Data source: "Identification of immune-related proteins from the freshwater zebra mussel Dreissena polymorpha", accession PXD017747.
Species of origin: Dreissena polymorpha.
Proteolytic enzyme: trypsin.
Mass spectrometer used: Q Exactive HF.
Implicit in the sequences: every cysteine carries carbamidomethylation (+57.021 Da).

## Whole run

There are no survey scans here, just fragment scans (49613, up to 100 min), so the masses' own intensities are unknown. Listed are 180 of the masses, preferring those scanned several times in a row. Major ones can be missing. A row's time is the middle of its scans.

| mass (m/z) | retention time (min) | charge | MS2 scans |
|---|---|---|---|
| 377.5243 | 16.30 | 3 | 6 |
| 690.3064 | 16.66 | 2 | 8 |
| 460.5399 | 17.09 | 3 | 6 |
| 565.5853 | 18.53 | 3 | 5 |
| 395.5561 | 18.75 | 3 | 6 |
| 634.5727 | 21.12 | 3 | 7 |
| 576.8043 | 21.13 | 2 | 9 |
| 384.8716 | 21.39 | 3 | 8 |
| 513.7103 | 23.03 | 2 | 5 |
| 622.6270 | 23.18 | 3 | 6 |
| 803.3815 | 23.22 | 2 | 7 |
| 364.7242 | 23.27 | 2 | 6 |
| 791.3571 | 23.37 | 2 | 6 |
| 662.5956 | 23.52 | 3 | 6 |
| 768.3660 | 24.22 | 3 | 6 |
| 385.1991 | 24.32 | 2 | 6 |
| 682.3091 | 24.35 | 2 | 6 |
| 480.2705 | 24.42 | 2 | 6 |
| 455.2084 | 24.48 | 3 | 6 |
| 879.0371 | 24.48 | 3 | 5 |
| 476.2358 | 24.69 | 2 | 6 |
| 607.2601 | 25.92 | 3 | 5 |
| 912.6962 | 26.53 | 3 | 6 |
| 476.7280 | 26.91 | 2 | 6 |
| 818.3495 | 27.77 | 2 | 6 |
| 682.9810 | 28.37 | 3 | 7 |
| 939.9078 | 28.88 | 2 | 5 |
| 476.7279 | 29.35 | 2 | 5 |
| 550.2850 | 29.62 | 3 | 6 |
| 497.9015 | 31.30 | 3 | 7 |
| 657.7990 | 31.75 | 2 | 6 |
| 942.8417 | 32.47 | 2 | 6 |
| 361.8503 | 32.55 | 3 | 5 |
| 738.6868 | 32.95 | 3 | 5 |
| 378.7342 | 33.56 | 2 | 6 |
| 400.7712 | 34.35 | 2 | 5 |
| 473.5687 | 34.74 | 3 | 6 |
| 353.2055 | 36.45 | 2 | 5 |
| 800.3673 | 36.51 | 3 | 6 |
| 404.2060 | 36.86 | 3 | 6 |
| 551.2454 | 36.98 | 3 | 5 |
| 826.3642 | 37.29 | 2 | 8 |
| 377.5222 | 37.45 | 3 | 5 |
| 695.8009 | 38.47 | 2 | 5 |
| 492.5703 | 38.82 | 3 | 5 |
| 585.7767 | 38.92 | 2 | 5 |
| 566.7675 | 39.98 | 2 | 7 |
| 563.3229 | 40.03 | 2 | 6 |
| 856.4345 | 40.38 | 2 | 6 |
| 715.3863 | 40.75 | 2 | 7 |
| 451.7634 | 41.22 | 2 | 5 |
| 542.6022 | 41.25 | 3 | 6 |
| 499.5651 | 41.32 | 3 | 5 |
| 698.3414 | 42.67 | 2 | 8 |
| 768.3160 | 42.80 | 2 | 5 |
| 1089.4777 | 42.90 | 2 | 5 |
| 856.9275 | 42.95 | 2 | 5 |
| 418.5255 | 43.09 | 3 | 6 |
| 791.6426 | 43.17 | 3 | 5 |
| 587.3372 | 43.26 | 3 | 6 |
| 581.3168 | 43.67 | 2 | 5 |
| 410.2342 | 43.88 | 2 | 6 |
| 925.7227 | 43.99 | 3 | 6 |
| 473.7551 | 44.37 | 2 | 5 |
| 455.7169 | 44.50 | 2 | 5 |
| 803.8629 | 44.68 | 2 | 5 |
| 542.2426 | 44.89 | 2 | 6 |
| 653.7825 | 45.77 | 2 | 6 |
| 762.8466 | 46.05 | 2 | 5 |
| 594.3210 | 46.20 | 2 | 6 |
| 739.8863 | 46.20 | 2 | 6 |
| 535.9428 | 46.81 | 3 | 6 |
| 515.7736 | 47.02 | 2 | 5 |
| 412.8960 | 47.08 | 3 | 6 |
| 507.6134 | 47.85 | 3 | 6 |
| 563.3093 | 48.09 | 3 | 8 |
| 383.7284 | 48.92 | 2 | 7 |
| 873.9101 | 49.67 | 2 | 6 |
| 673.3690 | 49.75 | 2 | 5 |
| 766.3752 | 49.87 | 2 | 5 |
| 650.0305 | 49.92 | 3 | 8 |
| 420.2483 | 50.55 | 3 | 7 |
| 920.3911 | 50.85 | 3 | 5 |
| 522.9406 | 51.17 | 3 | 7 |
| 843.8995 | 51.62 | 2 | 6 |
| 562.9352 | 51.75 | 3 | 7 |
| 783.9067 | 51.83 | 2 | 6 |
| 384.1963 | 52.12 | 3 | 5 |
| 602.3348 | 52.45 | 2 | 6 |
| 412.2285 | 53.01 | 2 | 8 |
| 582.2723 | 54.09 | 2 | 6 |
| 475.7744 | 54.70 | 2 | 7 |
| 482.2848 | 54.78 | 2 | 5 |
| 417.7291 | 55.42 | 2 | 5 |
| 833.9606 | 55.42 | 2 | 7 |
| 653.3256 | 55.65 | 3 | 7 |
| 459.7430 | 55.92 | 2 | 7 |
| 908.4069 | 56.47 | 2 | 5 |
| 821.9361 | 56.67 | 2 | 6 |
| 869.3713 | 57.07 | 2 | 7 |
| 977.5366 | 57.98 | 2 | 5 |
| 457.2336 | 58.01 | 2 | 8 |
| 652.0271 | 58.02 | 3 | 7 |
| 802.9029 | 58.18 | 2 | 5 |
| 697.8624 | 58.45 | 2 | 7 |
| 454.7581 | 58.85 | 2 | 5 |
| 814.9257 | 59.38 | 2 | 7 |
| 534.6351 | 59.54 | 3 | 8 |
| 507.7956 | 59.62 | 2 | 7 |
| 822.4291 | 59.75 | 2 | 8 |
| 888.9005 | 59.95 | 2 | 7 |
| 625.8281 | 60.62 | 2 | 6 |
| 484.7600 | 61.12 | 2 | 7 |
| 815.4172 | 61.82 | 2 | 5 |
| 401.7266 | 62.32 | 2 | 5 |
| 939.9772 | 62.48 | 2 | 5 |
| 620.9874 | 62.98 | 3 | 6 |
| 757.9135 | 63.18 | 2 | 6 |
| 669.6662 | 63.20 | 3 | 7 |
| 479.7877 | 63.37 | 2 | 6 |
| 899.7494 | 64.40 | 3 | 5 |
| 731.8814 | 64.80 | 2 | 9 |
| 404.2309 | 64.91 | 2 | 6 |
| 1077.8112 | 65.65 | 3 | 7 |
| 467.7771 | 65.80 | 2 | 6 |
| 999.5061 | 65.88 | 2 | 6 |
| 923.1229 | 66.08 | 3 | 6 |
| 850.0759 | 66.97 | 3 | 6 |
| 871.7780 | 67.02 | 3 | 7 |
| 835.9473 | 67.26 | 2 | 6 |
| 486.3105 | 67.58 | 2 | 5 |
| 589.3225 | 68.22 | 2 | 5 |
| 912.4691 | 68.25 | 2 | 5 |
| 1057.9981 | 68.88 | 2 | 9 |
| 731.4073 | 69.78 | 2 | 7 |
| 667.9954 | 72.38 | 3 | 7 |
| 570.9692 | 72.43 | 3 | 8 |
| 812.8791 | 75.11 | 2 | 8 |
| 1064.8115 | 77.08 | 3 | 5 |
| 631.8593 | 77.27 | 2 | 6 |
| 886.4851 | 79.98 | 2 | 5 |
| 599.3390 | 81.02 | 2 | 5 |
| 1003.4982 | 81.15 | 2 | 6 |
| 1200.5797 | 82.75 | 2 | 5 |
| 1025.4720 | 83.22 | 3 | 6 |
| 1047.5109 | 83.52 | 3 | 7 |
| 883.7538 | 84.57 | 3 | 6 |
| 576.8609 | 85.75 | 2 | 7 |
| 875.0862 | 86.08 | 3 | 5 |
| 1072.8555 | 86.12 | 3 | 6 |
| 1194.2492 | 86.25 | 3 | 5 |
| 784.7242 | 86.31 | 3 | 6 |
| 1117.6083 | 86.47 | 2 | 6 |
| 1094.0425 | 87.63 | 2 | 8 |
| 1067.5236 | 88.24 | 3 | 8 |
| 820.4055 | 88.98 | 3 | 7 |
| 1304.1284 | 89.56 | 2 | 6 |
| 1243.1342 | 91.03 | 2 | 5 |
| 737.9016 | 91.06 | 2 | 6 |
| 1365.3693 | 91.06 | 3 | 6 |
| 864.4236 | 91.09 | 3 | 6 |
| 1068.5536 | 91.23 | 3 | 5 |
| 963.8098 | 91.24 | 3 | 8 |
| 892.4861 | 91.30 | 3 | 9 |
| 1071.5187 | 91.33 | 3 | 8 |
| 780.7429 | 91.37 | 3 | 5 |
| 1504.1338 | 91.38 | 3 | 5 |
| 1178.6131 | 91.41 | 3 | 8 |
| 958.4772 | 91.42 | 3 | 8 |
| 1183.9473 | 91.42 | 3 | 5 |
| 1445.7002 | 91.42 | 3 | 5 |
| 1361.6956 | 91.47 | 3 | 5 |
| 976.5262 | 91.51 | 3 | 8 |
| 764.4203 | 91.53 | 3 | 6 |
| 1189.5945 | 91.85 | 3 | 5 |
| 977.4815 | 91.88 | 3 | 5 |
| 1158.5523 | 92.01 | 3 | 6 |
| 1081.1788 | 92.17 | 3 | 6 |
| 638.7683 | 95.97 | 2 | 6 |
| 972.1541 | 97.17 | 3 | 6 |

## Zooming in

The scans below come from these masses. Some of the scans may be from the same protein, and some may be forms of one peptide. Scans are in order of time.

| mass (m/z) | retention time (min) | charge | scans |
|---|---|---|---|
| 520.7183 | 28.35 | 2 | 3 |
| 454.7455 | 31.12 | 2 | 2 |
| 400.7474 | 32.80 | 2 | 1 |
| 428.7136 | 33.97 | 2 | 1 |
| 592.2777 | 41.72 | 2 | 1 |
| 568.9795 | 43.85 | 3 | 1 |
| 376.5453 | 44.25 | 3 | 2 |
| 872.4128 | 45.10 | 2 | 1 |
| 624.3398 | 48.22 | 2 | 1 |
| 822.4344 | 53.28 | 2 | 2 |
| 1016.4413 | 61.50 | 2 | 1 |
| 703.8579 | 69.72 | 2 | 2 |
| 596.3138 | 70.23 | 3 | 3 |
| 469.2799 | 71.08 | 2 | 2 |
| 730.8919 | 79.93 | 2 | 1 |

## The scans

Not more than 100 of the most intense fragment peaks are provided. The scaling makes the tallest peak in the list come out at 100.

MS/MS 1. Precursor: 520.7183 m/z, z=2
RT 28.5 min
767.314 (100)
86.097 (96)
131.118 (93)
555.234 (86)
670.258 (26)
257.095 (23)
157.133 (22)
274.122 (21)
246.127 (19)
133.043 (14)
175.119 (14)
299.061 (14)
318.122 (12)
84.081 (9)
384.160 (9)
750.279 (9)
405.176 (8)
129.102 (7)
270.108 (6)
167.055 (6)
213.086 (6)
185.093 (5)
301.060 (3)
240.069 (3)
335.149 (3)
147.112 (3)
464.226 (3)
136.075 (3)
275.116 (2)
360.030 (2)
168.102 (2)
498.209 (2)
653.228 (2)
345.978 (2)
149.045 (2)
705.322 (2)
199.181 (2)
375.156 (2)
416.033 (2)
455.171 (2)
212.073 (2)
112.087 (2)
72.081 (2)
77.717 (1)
Possible peptides: none found

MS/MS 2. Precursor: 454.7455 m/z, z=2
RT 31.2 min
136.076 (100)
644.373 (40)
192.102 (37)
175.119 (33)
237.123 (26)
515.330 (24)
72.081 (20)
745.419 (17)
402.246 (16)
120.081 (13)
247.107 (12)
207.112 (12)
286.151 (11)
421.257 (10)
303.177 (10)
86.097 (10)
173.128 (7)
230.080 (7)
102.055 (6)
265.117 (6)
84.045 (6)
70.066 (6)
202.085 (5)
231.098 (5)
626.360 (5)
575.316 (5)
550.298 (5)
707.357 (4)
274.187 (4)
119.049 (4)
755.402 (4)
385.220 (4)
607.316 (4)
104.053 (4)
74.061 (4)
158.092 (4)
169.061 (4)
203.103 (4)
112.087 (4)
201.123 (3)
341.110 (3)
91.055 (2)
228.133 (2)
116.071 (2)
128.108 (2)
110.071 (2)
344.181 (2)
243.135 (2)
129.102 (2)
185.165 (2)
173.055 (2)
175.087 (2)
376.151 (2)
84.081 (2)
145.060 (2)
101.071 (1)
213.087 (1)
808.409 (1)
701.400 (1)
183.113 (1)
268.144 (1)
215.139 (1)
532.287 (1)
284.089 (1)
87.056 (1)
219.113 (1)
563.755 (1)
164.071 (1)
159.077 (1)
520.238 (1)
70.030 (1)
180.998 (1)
Possible peptides:
1. YTELVQR	99%
Source protein: Uncharacterized protein (DPMN_109762, A0A9D4KAV0)
Fragment assignments:
| m/z | ion |
|---|---|
| 175.119 | y1 |
| 303.177 | y2 |
| 402.246 | y3 |
| 515.330 | y4 |
| 644.373 | y5 |
| 745.419 | y6 |
| 265.117 | b2 |
| 158.092 | y1-NH3 |
| 286.151 | y2-NH3 |
| 385.220 | y3-NH3 |
| 626.360 | y5-H2O |
| 247.107 | b2-H2O |
| 376.151 | b3-H2O |
| 237.123 | a2 |
| 203.103 | internal TE-CO |
| 213.087 | internal TE-H2O |
| 215.139 | internal EL-CO |
| 228.133 | internal VQ |
| 231.098 | internal TE |
| 243.135 | internal EL |
| 344.181 | internal TEL |
| 72.081 | Imm-V |
| 74.061 | Imm-T |
| 84.045 | Imm-E-H2O |
| 86.097 | Imm-L/I |
| 101.071 | Imm-Q |
| 102.055 | Imm-E |
| 112.087 | Imm-R-NH3 |
| 136.076 | Imm-Y |

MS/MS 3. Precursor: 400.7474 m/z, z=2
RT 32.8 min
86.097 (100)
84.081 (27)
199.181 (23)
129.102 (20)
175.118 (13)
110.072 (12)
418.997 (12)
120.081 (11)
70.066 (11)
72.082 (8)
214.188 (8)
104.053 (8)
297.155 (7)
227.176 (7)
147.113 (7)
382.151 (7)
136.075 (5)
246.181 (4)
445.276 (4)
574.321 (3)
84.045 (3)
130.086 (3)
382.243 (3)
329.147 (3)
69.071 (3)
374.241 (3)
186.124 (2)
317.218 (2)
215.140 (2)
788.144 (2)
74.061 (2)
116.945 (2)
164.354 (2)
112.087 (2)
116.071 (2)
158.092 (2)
Possible peptides:
1. LLEAGAVK	95%
Source protein: ribose-phosphate diphosphokinase (DPMN_115477, A0A9D4KM13)
Fragment assignments:
| m/z | ion |
|---|---|
| 147.113 | y1 |
| 246.181 | y2 |
| 317.218 | y3 |
| 374.241 | y4 |
| 445.276 | y5 |
| 574.321 | y6 |
| 227.176 | b2 |
| 129.102 | y1-H2O |
| 130.086 | y1-NH3 |
| 199.181 | a2 |
| 329.147 | internal EAGA |
| 72.082 | Imm-V |
| 84.045 | Imm-E-H2O |
| 84.081 | Imm-K-NH3 |
| 86.097 | Imm-L/I |

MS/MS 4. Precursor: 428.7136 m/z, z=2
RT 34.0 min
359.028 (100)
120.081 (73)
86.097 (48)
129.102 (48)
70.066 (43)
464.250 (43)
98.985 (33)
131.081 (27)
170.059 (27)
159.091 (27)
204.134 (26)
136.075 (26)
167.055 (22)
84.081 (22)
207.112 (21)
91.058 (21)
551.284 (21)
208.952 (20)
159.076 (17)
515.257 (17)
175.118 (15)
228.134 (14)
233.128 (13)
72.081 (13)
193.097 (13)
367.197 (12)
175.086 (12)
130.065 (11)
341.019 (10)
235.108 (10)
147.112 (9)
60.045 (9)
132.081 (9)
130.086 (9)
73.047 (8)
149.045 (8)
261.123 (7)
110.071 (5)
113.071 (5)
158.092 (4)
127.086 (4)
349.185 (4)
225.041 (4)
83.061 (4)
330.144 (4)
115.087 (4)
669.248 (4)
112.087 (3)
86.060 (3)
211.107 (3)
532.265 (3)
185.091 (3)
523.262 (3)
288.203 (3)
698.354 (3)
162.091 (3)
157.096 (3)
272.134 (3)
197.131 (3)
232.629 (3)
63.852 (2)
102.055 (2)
Possible peptides:
1. ASFSPYGK	99%
Source protein: Sema domain-containing protein (DPMN_017319, A0A9D4S779)
Fragment assignments:
| m/z | ion |
|---|---|
| 147.112 | y1 |
| 204.134 | y2 |
| 367.197 | y3 |
| 464.250 | y4 |
| 232.629 | y4++ |
| 551.284 | y5 |
| 698.354 | y6 |
| 159.076 | b2 |
| 129.102 | y1-H2O |
| 130.086 | y1-NH3 |
| 349.185 | y3-H2O |
| 131.081 | a2 |
| 60.045 | Imm-S |
| 70.066 | Imm-P |
| 84.081 | Imm-K-NH3 |
| 120.081 | Imm-F |
| 136.075 | Imm-Y |

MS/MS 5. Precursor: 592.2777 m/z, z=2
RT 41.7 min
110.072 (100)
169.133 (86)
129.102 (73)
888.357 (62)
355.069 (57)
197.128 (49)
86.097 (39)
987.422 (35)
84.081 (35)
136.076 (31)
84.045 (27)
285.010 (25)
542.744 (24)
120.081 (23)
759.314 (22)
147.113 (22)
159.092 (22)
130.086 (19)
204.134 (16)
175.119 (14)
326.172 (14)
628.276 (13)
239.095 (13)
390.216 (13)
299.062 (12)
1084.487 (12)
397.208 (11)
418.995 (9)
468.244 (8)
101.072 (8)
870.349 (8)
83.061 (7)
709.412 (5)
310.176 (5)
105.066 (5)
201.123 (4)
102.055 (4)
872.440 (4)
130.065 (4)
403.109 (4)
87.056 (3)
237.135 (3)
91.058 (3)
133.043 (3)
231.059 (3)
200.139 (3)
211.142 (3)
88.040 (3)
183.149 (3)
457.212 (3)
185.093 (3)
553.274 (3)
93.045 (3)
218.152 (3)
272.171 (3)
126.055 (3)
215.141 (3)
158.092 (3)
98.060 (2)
Possible peptides:
1. VPVEMCASYK	99%
Source protein: Sema domain-containing protein (DPMN_017319, A0A9D4S779)
Fragment assignments:
| m/z | ion |
|---|---|
| 147.113 | y1 |
| 310.176 | y2 |
| 397.208 | y3 |
| 468.244 | y4 |
| 628.276 | y5 |
| 759.314 | y6 |
| 888.357 | y7 |
| 987.422 | y8 |
| 1084.487 | y9 |
| 542.744 | y9++ |
| 197.128 | b2 |
| 129.102 | y1-H2O |
| 130.086 | y1-NH3 |
| 870.349 | y7-H2O |
| 169.133 | a2 |
| 326.172 | internal PVE |
| 457.212 | internal PVEM |
| 84.045 | Imm-E-H2O |
| 84.081 | Imm-K-NH3 |
| 102.055 | Imm-E |
| 133.043 | Imm-C(cam) |
| 136.076 | Imm-Y |

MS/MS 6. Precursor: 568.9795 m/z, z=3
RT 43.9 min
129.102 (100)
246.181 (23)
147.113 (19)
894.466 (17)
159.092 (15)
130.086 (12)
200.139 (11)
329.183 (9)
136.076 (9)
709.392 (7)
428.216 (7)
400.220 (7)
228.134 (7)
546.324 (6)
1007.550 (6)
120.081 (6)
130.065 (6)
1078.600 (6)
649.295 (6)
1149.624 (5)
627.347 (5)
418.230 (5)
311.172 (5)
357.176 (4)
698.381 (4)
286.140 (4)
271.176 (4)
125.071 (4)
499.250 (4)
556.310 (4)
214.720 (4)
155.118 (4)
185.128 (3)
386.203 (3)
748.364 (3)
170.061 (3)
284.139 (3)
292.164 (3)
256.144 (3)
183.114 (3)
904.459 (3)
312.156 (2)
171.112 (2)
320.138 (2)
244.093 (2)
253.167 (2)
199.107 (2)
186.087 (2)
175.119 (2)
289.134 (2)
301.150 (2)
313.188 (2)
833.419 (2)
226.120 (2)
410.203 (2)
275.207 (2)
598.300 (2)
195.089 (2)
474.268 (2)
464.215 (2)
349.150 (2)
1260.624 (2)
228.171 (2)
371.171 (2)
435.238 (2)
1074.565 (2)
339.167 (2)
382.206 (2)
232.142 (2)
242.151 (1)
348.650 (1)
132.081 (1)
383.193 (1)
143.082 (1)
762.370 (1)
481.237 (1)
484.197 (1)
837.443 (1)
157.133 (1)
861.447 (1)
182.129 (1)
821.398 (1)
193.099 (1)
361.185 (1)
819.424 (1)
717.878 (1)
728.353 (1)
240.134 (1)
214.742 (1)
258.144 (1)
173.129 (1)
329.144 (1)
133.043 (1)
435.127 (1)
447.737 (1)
Possible peptides:
1. KKAN[Deamidated]EVSSMVLVGDVK	40%
2. LQSAVGALTTTVQM[Oxidation]IR	20%
3. KKANEVSSMVLVGDVK at M+1	10%
Source protein: ribose-phosphate diphosphokinase (DPMN_115477, A0A9D4KM13), if the peptide is right
Fragment assignments (top candidate):
| m/z | ion |
|---|---|
| 147.113 | y1 |
| 246.181 | y2 |
| 418.230 | y4 |
| 474.268 | y9++ |
| 129.102 | b2++ |
| 130.086 | y1-NH3 |
| 228.171 | y2-H2O |
| 400.220 | y4-H2O |

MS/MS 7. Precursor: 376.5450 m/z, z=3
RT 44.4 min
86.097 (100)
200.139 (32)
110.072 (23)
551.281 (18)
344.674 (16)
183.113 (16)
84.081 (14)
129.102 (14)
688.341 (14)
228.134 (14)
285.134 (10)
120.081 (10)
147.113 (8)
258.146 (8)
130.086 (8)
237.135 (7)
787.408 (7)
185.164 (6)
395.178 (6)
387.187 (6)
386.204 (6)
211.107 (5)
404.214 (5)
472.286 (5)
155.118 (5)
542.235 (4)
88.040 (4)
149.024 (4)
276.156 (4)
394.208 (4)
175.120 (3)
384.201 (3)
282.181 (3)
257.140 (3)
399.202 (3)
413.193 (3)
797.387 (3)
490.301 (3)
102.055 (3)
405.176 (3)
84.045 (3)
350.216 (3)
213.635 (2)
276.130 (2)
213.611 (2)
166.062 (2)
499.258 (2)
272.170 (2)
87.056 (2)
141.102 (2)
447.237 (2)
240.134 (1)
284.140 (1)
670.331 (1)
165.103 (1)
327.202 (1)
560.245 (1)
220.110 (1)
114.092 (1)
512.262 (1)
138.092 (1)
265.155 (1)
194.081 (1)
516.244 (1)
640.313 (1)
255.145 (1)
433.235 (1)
Possible peptides:
1. LNLVHFQEK	99%
Source protein: Uncharacterized protein (DPMN_109762, A0A9D4KAV0)
Fragment assignments:
| m/z | ion |
|---|---|
| 147.113 | y1 |
| 276.156 | y2 |
| 404.214 | y3 |
| 551.281 | y4 |
| 688.341 | y5 |
| 344.674 | y5++ |
| 787.408 | y6 |
| 394.208 | y6++ |
| 228.134 | b2 |
| 129.102 | y1-H2O |
| 130.086 | y1-NH3 |
| 258.146 | y2-H2O |
| 386.204 | y3-H2O |
| 387.187 | y3-NH3 |
| 670.331 | y5-H2O |
| 499.258 | y8-NH3++ |
| 211.107 | b2-NH3 |
| 200.139 | a2 |
| 237.135 | internal VH |
| 257.140 | internal HF-CO |
| 285.134 | internal HF |
| 327.202 | internal NLV |
| 350.216 | internal LVH |
| 384.201 | internal VHF |
| 405.176 | internal FQE |
| 413.193 | internal HFQ |
| 512.262 | internal VHFQ |
| 542.235 | internal HFQE |
| 84.045 | Imm-E-H2O |
| 84.081 | Imm-K-NH3 |
| 86.097 | Imm-L/I |
| 87.056 | Imm-N |
| 102.055 | Imm-E |
| 110.072 | Imm-H |
| 120.081 | Imm-F |

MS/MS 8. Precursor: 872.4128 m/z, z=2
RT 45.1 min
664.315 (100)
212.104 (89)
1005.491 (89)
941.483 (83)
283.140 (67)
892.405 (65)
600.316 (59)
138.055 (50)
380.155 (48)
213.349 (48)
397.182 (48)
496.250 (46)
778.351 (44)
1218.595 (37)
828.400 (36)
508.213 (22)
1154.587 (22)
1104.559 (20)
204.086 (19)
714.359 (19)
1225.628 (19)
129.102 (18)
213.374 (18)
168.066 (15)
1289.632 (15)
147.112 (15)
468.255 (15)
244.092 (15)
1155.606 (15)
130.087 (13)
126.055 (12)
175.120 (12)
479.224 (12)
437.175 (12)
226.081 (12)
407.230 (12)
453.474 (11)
Possible peptides:
1. ENPNANVINNPCM[Oxidation]LK	99%
Source protein: Uncharacterized protein (DPMN_109762, A0A9D4KAV0)
Fragment assignments:
| m/z | ion |
|---|---|
| 147.112 | y1 |
| 407.230 | y3 |
| 664.315 | y5 |
| 778.351 | y6 |
| 892.405 | y7 |
| 1005.491 | y8 |
| 1104.559 | y9 |
| 1218.595 | y10 |
| 1289.632 | y11 |
| 244.092 | b2 |
| 129.102 | y1-H2O |
| 130.087 | y1-NH3 |
| 600.316 | y5-CH4SO |
| 714.359 | y6-CH4SO |
| 828.400 | y7-CH4SO |
| 941.483 | y8-CH4SO |
| 1225.628 | y11-CH4SO |
| 226.081 | b2-H2O |
| 437.175 | b4-H2O |
| 508.213 | b5-H2O |
| 283.140 | internal PNA |
| 397.182 | internal NPNA |
| 496.250 | internal PNANV |

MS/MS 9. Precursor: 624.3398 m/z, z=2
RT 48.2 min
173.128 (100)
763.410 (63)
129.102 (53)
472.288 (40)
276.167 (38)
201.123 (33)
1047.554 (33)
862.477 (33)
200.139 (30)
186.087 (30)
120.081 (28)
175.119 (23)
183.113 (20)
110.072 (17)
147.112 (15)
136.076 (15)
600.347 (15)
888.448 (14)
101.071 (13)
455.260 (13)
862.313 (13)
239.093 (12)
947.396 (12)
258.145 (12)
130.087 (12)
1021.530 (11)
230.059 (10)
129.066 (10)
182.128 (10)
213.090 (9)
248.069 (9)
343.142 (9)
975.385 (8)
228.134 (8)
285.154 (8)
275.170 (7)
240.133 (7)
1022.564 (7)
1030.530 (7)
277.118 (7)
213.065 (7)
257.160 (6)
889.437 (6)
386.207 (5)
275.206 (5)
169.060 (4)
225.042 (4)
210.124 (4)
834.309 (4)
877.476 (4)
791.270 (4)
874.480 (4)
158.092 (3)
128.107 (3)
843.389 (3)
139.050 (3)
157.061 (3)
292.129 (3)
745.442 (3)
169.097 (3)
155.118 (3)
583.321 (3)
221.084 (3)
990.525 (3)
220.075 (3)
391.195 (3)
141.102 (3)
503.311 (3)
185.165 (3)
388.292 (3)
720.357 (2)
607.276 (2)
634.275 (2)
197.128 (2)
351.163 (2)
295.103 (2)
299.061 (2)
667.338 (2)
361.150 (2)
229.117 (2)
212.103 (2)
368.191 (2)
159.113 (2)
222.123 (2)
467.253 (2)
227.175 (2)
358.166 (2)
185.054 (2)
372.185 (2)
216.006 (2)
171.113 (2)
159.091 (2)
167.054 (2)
Possible peptides:
1. SIGQVYQPSIR	99%
Source protein: Uncharacterized protein (DPMN_109762, A0A9D4KAV0)
Fragment assignments:
| m/z | ion |
|---|---|
| 175.119 | y1 |
| 472.288 | y4 |
| 600.347 | y5 |
| 763.410 | y6 |
| 862.477 | y7 |
| 1047.554 | y9 |
| 201.123 | b2 |
| 258.145 | b3 |
| 386.207 | b4 |
| 158.092 | y1-NH3 |
| 455.260 | y4-NH3 |
| 583.321 | y5-NH3 |
| 1030.530 | y9-NH3 |
| 183.113 | b2-H2O |
| 240.133 | b3-H2O |
| 368.191 | b4-H2O |
| 173.128 | a2 |
| 171.113 | internal IG |
| 186.087 | internal GQ |
| 200.139 | internal QV-CO |
| 228.134 | internal QV |
| 285.154 | internal GQV |
| 292.129 | internal YQ |
| 391.195 | internal QVY |
| 101.071 | Imm-Q |
| 136.076 | Imm-Y |

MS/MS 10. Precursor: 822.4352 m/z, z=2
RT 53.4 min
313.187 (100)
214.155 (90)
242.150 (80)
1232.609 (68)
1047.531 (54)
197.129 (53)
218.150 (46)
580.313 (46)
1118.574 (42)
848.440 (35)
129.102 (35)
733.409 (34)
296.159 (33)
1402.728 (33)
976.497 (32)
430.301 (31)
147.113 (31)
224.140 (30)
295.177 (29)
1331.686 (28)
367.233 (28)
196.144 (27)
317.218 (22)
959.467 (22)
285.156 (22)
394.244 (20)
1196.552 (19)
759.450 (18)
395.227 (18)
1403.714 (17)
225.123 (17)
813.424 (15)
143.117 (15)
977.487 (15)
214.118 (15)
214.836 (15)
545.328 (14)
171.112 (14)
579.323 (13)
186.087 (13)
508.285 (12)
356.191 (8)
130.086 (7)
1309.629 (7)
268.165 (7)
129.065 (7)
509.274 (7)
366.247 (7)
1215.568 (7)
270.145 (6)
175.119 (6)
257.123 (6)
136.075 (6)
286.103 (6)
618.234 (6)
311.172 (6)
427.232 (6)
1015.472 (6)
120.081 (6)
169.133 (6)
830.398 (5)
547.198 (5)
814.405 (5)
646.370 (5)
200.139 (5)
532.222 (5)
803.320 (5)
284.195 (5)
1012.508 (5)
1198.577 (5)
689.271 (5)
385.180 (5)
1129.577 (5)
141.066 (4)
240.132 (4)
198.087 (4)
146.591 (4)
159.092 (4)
Possible peptides:
1. QLAVNAAQDSTDLVAK	99%
Source protein: T-complex protein 1 subunit alpha (DPMN_102628, A0A9D4LJC9)
Fragment assignments:
| m/z | ion |
|---|---|
| 147.113 | y1 |
| 218.150 | y2 |
| 317.218 | y3 |
| 430.301 | y4 |
| 545.328 | y5 |
| 646.370 | y6 |
| 733.409 | y7 |
| 848.440 | y8 |
| 976.497 | y9 |
| 1047.531 | y10 |
| 1118.574 | y11 |
| 1232.609 | y12 |
| 1331.686 | y13 |
| 1402.728 | y14 |
| 242.150 | b2 |
| 313.187 | b3 |
| 129.102 | y1-H2O |
| 130.086 | y1-NH3 |
| 200.139 | y2-H2O |
| 959.467 | y9-NH3 |
| 224.140 | b2-H2O |
| 225.123 | b2-NH3 |
| 295.177 | b3-H2O |
| 296.159 | b3-NH3 |
| 394.244 | b4-H2O |
| 395.227 | b4-NH3 |
| 508.285 | b5-H2O |
| 509.274 | b5-NH3 |
| 579.323 | b6-H2O |
| 580.313 | b6-NH3 |
| 1196.552 | b12-H2O |
| 1309.629 | b13-H2O |
| 214.155 | a2 |
| 813.424 | precursor-H2O++ |
| 143.117 | internal AV-CO |
| 171.112 | internal AV |
| 186.087 | internal NA |
| 214.118 | internal VN |
| 257.123 | internal NAA |
| 284.195 | internal LAV |
| 285.156 | internal AVN |
| 356.191 | internal AVNA |

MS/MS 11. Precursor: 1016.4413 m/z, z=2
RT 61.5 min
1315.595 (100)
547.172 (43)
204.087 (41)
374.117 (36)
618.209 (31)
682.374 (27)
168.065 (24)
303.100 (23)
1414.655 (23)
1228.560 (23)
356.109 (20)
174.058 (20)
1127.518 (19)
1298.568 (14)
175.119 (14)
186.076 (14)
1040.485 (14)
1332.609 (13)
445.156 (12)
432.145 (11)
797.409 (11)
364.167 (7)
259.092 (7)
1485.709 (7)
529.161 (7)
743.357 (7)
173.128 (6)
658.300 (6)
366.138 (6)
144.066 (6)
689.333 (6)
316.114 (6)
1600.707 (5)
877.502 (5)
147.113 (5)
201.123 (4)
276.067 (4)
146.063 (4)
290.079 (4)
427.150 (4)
Possible peptides:
1. [Acetyl]-MEEDAVSTSNEDKTMFR	90%
Source protein: LIM zinc-binding domain-containing protein (DPMN_012012, A0A9D4N4R2)
Fragment assignments:
| m/z | ion |
|---|---|
| 175.119 | y1 |
| 682.374 | y5 |
| 797.409 | y6 |
| 1040.485 | y8 |
| 1127.518 | y9 |
| 1228.560 | y10 |
| 1315.595 | y11 |
| 658.300 | y11++ |
| 1414.655 | y12 |
| 1485.709 | y13 |
| 743.357 | y13++ |
| 1600.707 | y14 |
| 174.058 | b1 |
| 303.100 | b2 |
| 432.145 | b3 |
| 547.172 | b4 |
| 618.209 | b5 |
| 1298.568 | y11-NH3 |
| 529.161 | b4-H2O |
| 146.063 | a1 |
| 259.092 | internal EE |
| 316.114 | internal EDA |
| 356.109 | internal EED-H2O |
| 374.117 | internal EED |
| 445.156 | internal EEDA |

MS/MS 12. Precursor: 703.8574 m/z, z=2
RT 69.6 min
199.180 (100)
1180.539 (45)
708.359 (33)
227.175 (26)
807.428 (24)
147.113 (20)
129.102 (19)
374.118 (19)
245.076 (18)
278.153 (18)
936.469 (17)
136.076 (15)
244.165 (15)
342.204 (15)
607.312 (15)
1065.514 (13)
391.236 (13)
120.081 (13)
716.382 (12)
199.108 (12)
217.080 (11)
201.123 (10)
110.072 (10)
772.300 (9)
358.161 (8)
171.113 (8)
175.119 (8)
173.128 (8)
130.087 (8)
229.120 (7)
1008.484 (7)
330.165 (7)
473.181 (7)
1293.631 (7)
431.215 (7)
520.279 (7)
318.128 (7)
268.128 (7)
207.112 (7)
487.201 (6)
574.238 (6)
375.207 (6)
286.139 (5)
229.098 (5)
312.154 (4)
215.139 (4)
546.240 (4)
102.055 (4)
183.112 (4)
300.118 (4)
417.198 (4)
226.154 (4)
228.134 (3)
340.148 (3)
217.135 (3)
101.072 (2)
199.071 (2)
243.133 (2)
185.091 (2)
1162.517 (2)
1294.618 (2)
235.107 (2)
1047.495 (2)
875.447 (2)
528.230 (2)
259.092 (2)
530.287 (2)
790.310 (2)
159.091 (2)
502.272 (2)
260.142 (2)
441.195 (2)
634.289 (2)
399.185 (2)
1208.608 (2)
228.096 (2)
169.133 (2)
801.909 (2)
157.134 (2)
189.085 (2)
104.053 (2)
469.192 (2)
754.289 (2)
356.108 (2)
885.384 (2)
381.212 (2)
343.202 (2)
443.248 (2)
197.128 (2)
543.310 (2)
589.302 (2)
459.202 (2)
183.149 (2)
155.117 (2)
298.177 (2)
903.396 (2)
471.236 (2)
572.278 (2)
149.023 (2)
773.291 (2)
Possible peptides:
1. LLDEEVTSEIMK	99%
Source protein: Uncharacterized protein (DPMN_109762, A0A9D4KAV0)
Fragment assignments:
| m/z | ion |
|---|---|
| 147.113 | y1 |
| 278.153 | y2 |
| 391.236 | y3 |
| 520.279 | y4 |
| 607.312 | y5 |
| 708.359 | y6 |
| 807.428 | y7 |
| 936.469 | y8 |
| 1065.514 | y9 |
| 1180.539 | y10 |
| 1293.631 | y11 |
| 227.175 | b2 |
| 342.204 | b3 |
| 129.102 | y1-H2O |
| 130.087 | y1-NH3 |
| 260.142 | y2-H2O |
| 502.272 | y4-H2O |
| 589.302 | y5-H2O |
| 1047.495 | y9-H2O |
| 1162.517 | y10-H2O |
| 199.180 | a2 |
| 173.128 | internal VT-CO |
| 183.112 | internal VT-H2O |
| 189.085 | internal TS |
| 199.071 | internal SE-H2O |
| 201.123 | internal VT |
| 215.139 | internal EI-CO |
| 217.080 | internal SE |
| 229.120 | internal LD |
| 243.133 | internal EI |
| 245.076 | internal DE |
| 259.092 | internal EE |
| 300.118 | internal TSE-H2O |
| 312.154 | internal EVT-H2O |
| 318.128 | internal TSE |
| 330.165 | internal EVT |
| 340.148 | internal LDE-H2O |
| 356.108 | internal DEE-H2O |
| 358.161 | internal LDE |
| 374.118 | internal DEE |
| 417.198 | internal EVTS |
| 431.215 | internal TSEI |
| 487.201 | internal LDEE |
| 102.055 | Imm-E |
| 104.053 | Imm-M |

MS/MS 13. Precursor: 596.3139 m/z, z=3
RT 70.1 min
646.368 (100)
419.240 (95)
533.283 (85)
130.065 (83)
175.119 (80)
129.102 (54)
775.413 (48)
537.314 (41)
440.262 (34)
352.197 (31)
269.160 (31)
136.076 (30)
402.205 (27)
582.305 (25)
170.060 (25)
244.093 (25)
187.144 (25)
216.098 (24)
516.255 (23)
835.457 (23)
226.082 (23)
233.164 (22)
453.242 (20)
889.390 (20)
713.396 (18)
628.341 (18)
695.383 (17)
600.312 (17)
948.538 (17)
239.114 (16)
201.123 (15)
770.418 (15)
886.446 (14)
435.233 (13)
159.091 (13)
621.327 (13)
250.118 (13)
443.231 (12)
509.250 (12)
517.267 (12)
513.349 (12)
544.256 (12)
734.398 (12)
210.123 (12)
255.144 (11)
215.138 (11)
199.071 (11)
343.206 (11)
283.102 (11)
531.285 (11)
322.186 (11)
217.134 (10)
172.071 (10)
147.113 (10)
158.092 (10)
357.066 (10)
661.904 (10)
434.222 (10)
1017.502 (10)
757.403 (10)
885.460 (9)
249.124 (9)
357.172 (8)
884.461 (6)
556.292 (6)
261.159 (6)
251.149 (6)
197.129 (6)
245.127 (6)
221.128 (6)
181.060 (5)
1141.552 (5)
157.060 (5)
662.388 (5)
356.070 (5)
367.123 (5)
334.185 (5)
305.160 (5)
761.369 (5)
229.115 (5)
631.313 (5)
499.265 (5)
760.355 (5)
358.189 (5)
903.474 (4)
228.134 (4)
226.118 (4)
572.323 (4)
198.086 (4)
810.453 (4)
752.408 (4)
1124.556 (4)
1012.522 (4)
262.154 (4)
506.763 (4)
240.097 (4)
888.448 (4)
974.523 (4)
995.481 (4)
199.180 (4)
Possible peptides:
1. TIHTFLGNQELNPFR	99%
Source protein: Uncharacterized protein (DPMN_109762, A0A9D4KAV0)
Fragment assignments:
| m/z | ion |
|---|---|
| 175.119 | y1 |
| 322.186 | y2 |
| 419.240 | y3 |
| 210.123 | y3++ |
| 533.283 | y4 |
| 646.368 | y5 |
| 775.413 | y6 |
| 903.474 | y7 |
| 1017.502 | y8 |
| 215.138 | b2 |
| 352.197 | b3 |
| 453.242 | b4 |
| 600.312 | b5 |
| 713.396 | b6 |
| 770.418 | b7 |
| 884.461 | b8 |
| 1012.522 | b9 |
| 506.763 | b9++ |
| 1141.552 | b10 |
| 158.092 | y1-NH3 |
| 305.160 | y2-NH3 |
| 516.255 | y4-NH3 |
| 757.403 | y6-H2O |
| 885.460 | y7-H2O |
| 886.446 | y7-NH3 |
| 443.231 | y7-H2O++ |
| 197.129 | b2-H2O |
| 334.185 | b3-H2O |
| 435.233 | b4-H2O |
| 582.305 | b5-H2O |
| 695.383 | b6-H2O |
| 752.408 | b7-H2O |
| 434.222 | b8-NH3++ |
| 995.481 | b9-NH3 |
| 187.144 | a2 |
| 172.071 | internal GN |
| 217.134 | internal PF-CO |
| 221.128 | internal TF-CO |
| 228.134 | internal LN |
| 233.164 | internal FL-CO |
| 239.114 | internal HT |
| 245.127 | internal PF |
| 249.124 | internal TF |
| 251.149 | internal IH |
| 261.159 | internal FL |
| 499.265 | internal IHTF |

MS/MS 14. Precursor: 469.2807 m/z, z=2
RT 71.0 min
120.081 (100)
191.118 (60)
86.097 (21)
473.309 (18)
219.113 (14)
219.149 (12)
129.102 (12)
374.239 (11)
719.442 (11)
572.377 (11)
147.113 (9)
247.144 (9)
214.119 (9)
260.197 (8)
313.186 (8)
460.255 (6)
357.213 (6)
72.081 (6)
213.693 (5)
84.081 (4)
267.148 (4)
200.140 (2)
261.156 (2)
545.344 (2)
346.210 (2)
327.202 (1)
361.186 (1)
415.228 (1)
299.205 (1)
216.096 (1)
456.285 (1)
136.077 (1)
Possible peptides: none found

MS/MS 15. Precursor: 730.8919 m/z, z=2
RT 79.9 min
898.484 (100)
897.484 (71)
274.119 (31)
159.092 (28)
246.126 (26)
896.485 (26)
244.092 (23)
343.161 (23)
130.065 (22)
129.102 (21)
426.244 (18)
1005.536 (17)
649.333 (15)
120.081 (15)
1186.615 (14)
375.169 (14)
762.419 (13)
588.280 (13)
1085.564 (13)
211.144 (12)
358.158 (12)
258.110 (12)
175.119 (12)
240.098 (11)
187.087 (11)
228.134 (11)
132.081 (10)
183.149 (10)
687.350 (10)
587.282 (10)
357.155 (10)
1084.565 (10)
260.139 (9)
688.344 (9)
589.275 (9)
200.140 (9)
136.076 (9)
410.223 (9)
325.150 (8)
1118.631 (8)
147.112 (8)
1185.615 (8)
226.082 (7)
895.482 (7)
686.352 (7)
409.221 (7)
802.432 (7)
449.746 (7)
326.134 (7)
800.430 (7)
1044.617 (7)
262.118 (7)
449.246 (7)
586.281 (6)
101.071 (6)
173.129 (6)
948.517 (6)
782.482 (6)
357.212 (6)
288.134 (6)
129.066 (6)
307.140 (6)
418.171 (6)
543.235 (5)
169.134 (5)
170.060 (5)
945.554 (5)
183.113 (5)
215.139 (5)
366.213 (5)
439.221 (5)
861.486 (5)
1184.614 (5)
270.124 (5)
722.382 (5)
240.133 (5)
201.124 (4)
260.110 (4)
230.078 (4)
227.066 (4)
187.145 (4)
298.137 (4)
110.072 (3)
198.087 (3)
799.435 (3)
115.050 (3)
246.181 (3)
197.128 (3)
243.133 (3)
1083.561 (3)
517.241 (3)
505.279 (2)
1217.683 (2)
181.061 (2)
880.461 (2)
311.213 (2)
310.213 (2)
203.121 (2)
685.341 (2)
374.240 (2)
Possible peptides:
1. QDVLGSVLGSMQVK	99%
Source protein: Sema domain-containing protein (DPMN_017319, A0A9D4S779)
Fragment assignments:
| m/z | ion |
|---|---|
| 147.112 | y1 |
| 246.181 | y2 |
| 374.240 | y3 |
| 505.279 | y4 |
| 649.333 | y6 |
| 762.419 | y7 |
| 861.486 | y8 |
| 948.517 | y9 |
| 1005.536 | y10 |
| 1118.631 | y11 |
| 1217.683 | y12 |
| 244.092 | b2 |
| 343.161 | b3 |
| 129.102 | y1-H2O |
| 357.212 | y3-NH3 |
| 226.082 | b2-H2O |
| 227.066 | b2-NH3 |
| 325.150 | b3-H2O |
| 326.134 | b3-NH3 |
| 439.221 | b4-NH3 |
| 101.071 | a1 |
| 722.382 | precursor-NH3++ |

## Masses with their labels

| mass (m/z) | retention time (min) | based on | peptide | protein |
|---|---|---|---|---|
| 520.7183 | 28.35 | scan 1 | unknown | - |
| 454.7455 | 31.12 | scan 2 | YTELVQR | Uncharacterized protein (A0A9D4KAV0) |
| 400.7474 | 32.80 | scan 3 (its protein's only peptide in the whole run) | LLEAGAVK | ribose-phosphate diphosphokinase (A0A9D4KM13) (rests on one peptide) |
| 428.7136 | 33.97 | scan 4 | ASFSPYGK | Sema domain-containing protein (A0A9D4S779) |
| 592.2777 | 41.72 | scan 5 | VPVEMCASYK | Sema domain-containing protein (A0A9D4S779) |
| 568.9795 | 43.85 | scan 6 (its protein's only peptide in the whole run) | KKAN[Deamidated]EVSSMVLVGDVK (only a guess) | ribose-phosphate diphosphokinase (A0A9D4KM13), if the peptide is right (rests on one peptide) |
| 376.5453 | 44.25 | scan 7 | LNLVHFQEK | Uncharacterized protein (A0A9D4KAV0) |
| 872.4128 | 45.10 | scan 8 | ENPNANVINNPCM[Oxidation]LK | Uncharacterized protein (A0A9D4KAV0) |
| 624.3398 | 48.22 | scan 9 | SIGQVYQPSIR | Uncharacterized protein (A0A9D4KAV0) |
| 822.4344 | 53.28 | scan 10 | QLAVNAAQDSTDLVAK | T-complex protein 1 subunit alpha (A0A9D4LJC9) |
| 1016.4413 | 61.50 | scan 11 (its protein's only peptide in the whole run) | [Acetyl]-MEEDAVSTSNEDKTMFR | LIM zinc-binding domain-containing protein (A0A9D4N4R2) (rests on one peptide) |
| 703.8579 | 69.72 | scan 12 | LLDEEVTSEIMK | Uncharacterized protein (A0A9D4KAV0) |
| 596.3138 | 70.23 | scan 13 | TIHTFLGNQELNPFR | Uncharacterized protein (A0A9D4KAV0) |
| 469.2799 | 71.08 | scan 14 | unknown | - |
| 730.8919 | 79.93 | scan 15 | QDVLGSVLGSMQVK | Sema domain-containing protein (A0A9D4S779) |

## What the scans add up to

- Scans 2, 7, 8, 9, 12 and 13: 6 peptides of Uncharacterized protein (DPMN_109762, A0A9D4KAV0). These scans cover residues 111-137, 237-251, 297-307, 333-341 and 417-423 of its 427 residues.
- Scans 4, 5 and 15: 3 peptides of Sema domain-containing protein (DPMN_017319, A0A9D4S779). These scans cover residues 11-18, 54-63 and 154-167 of its 1489 residues.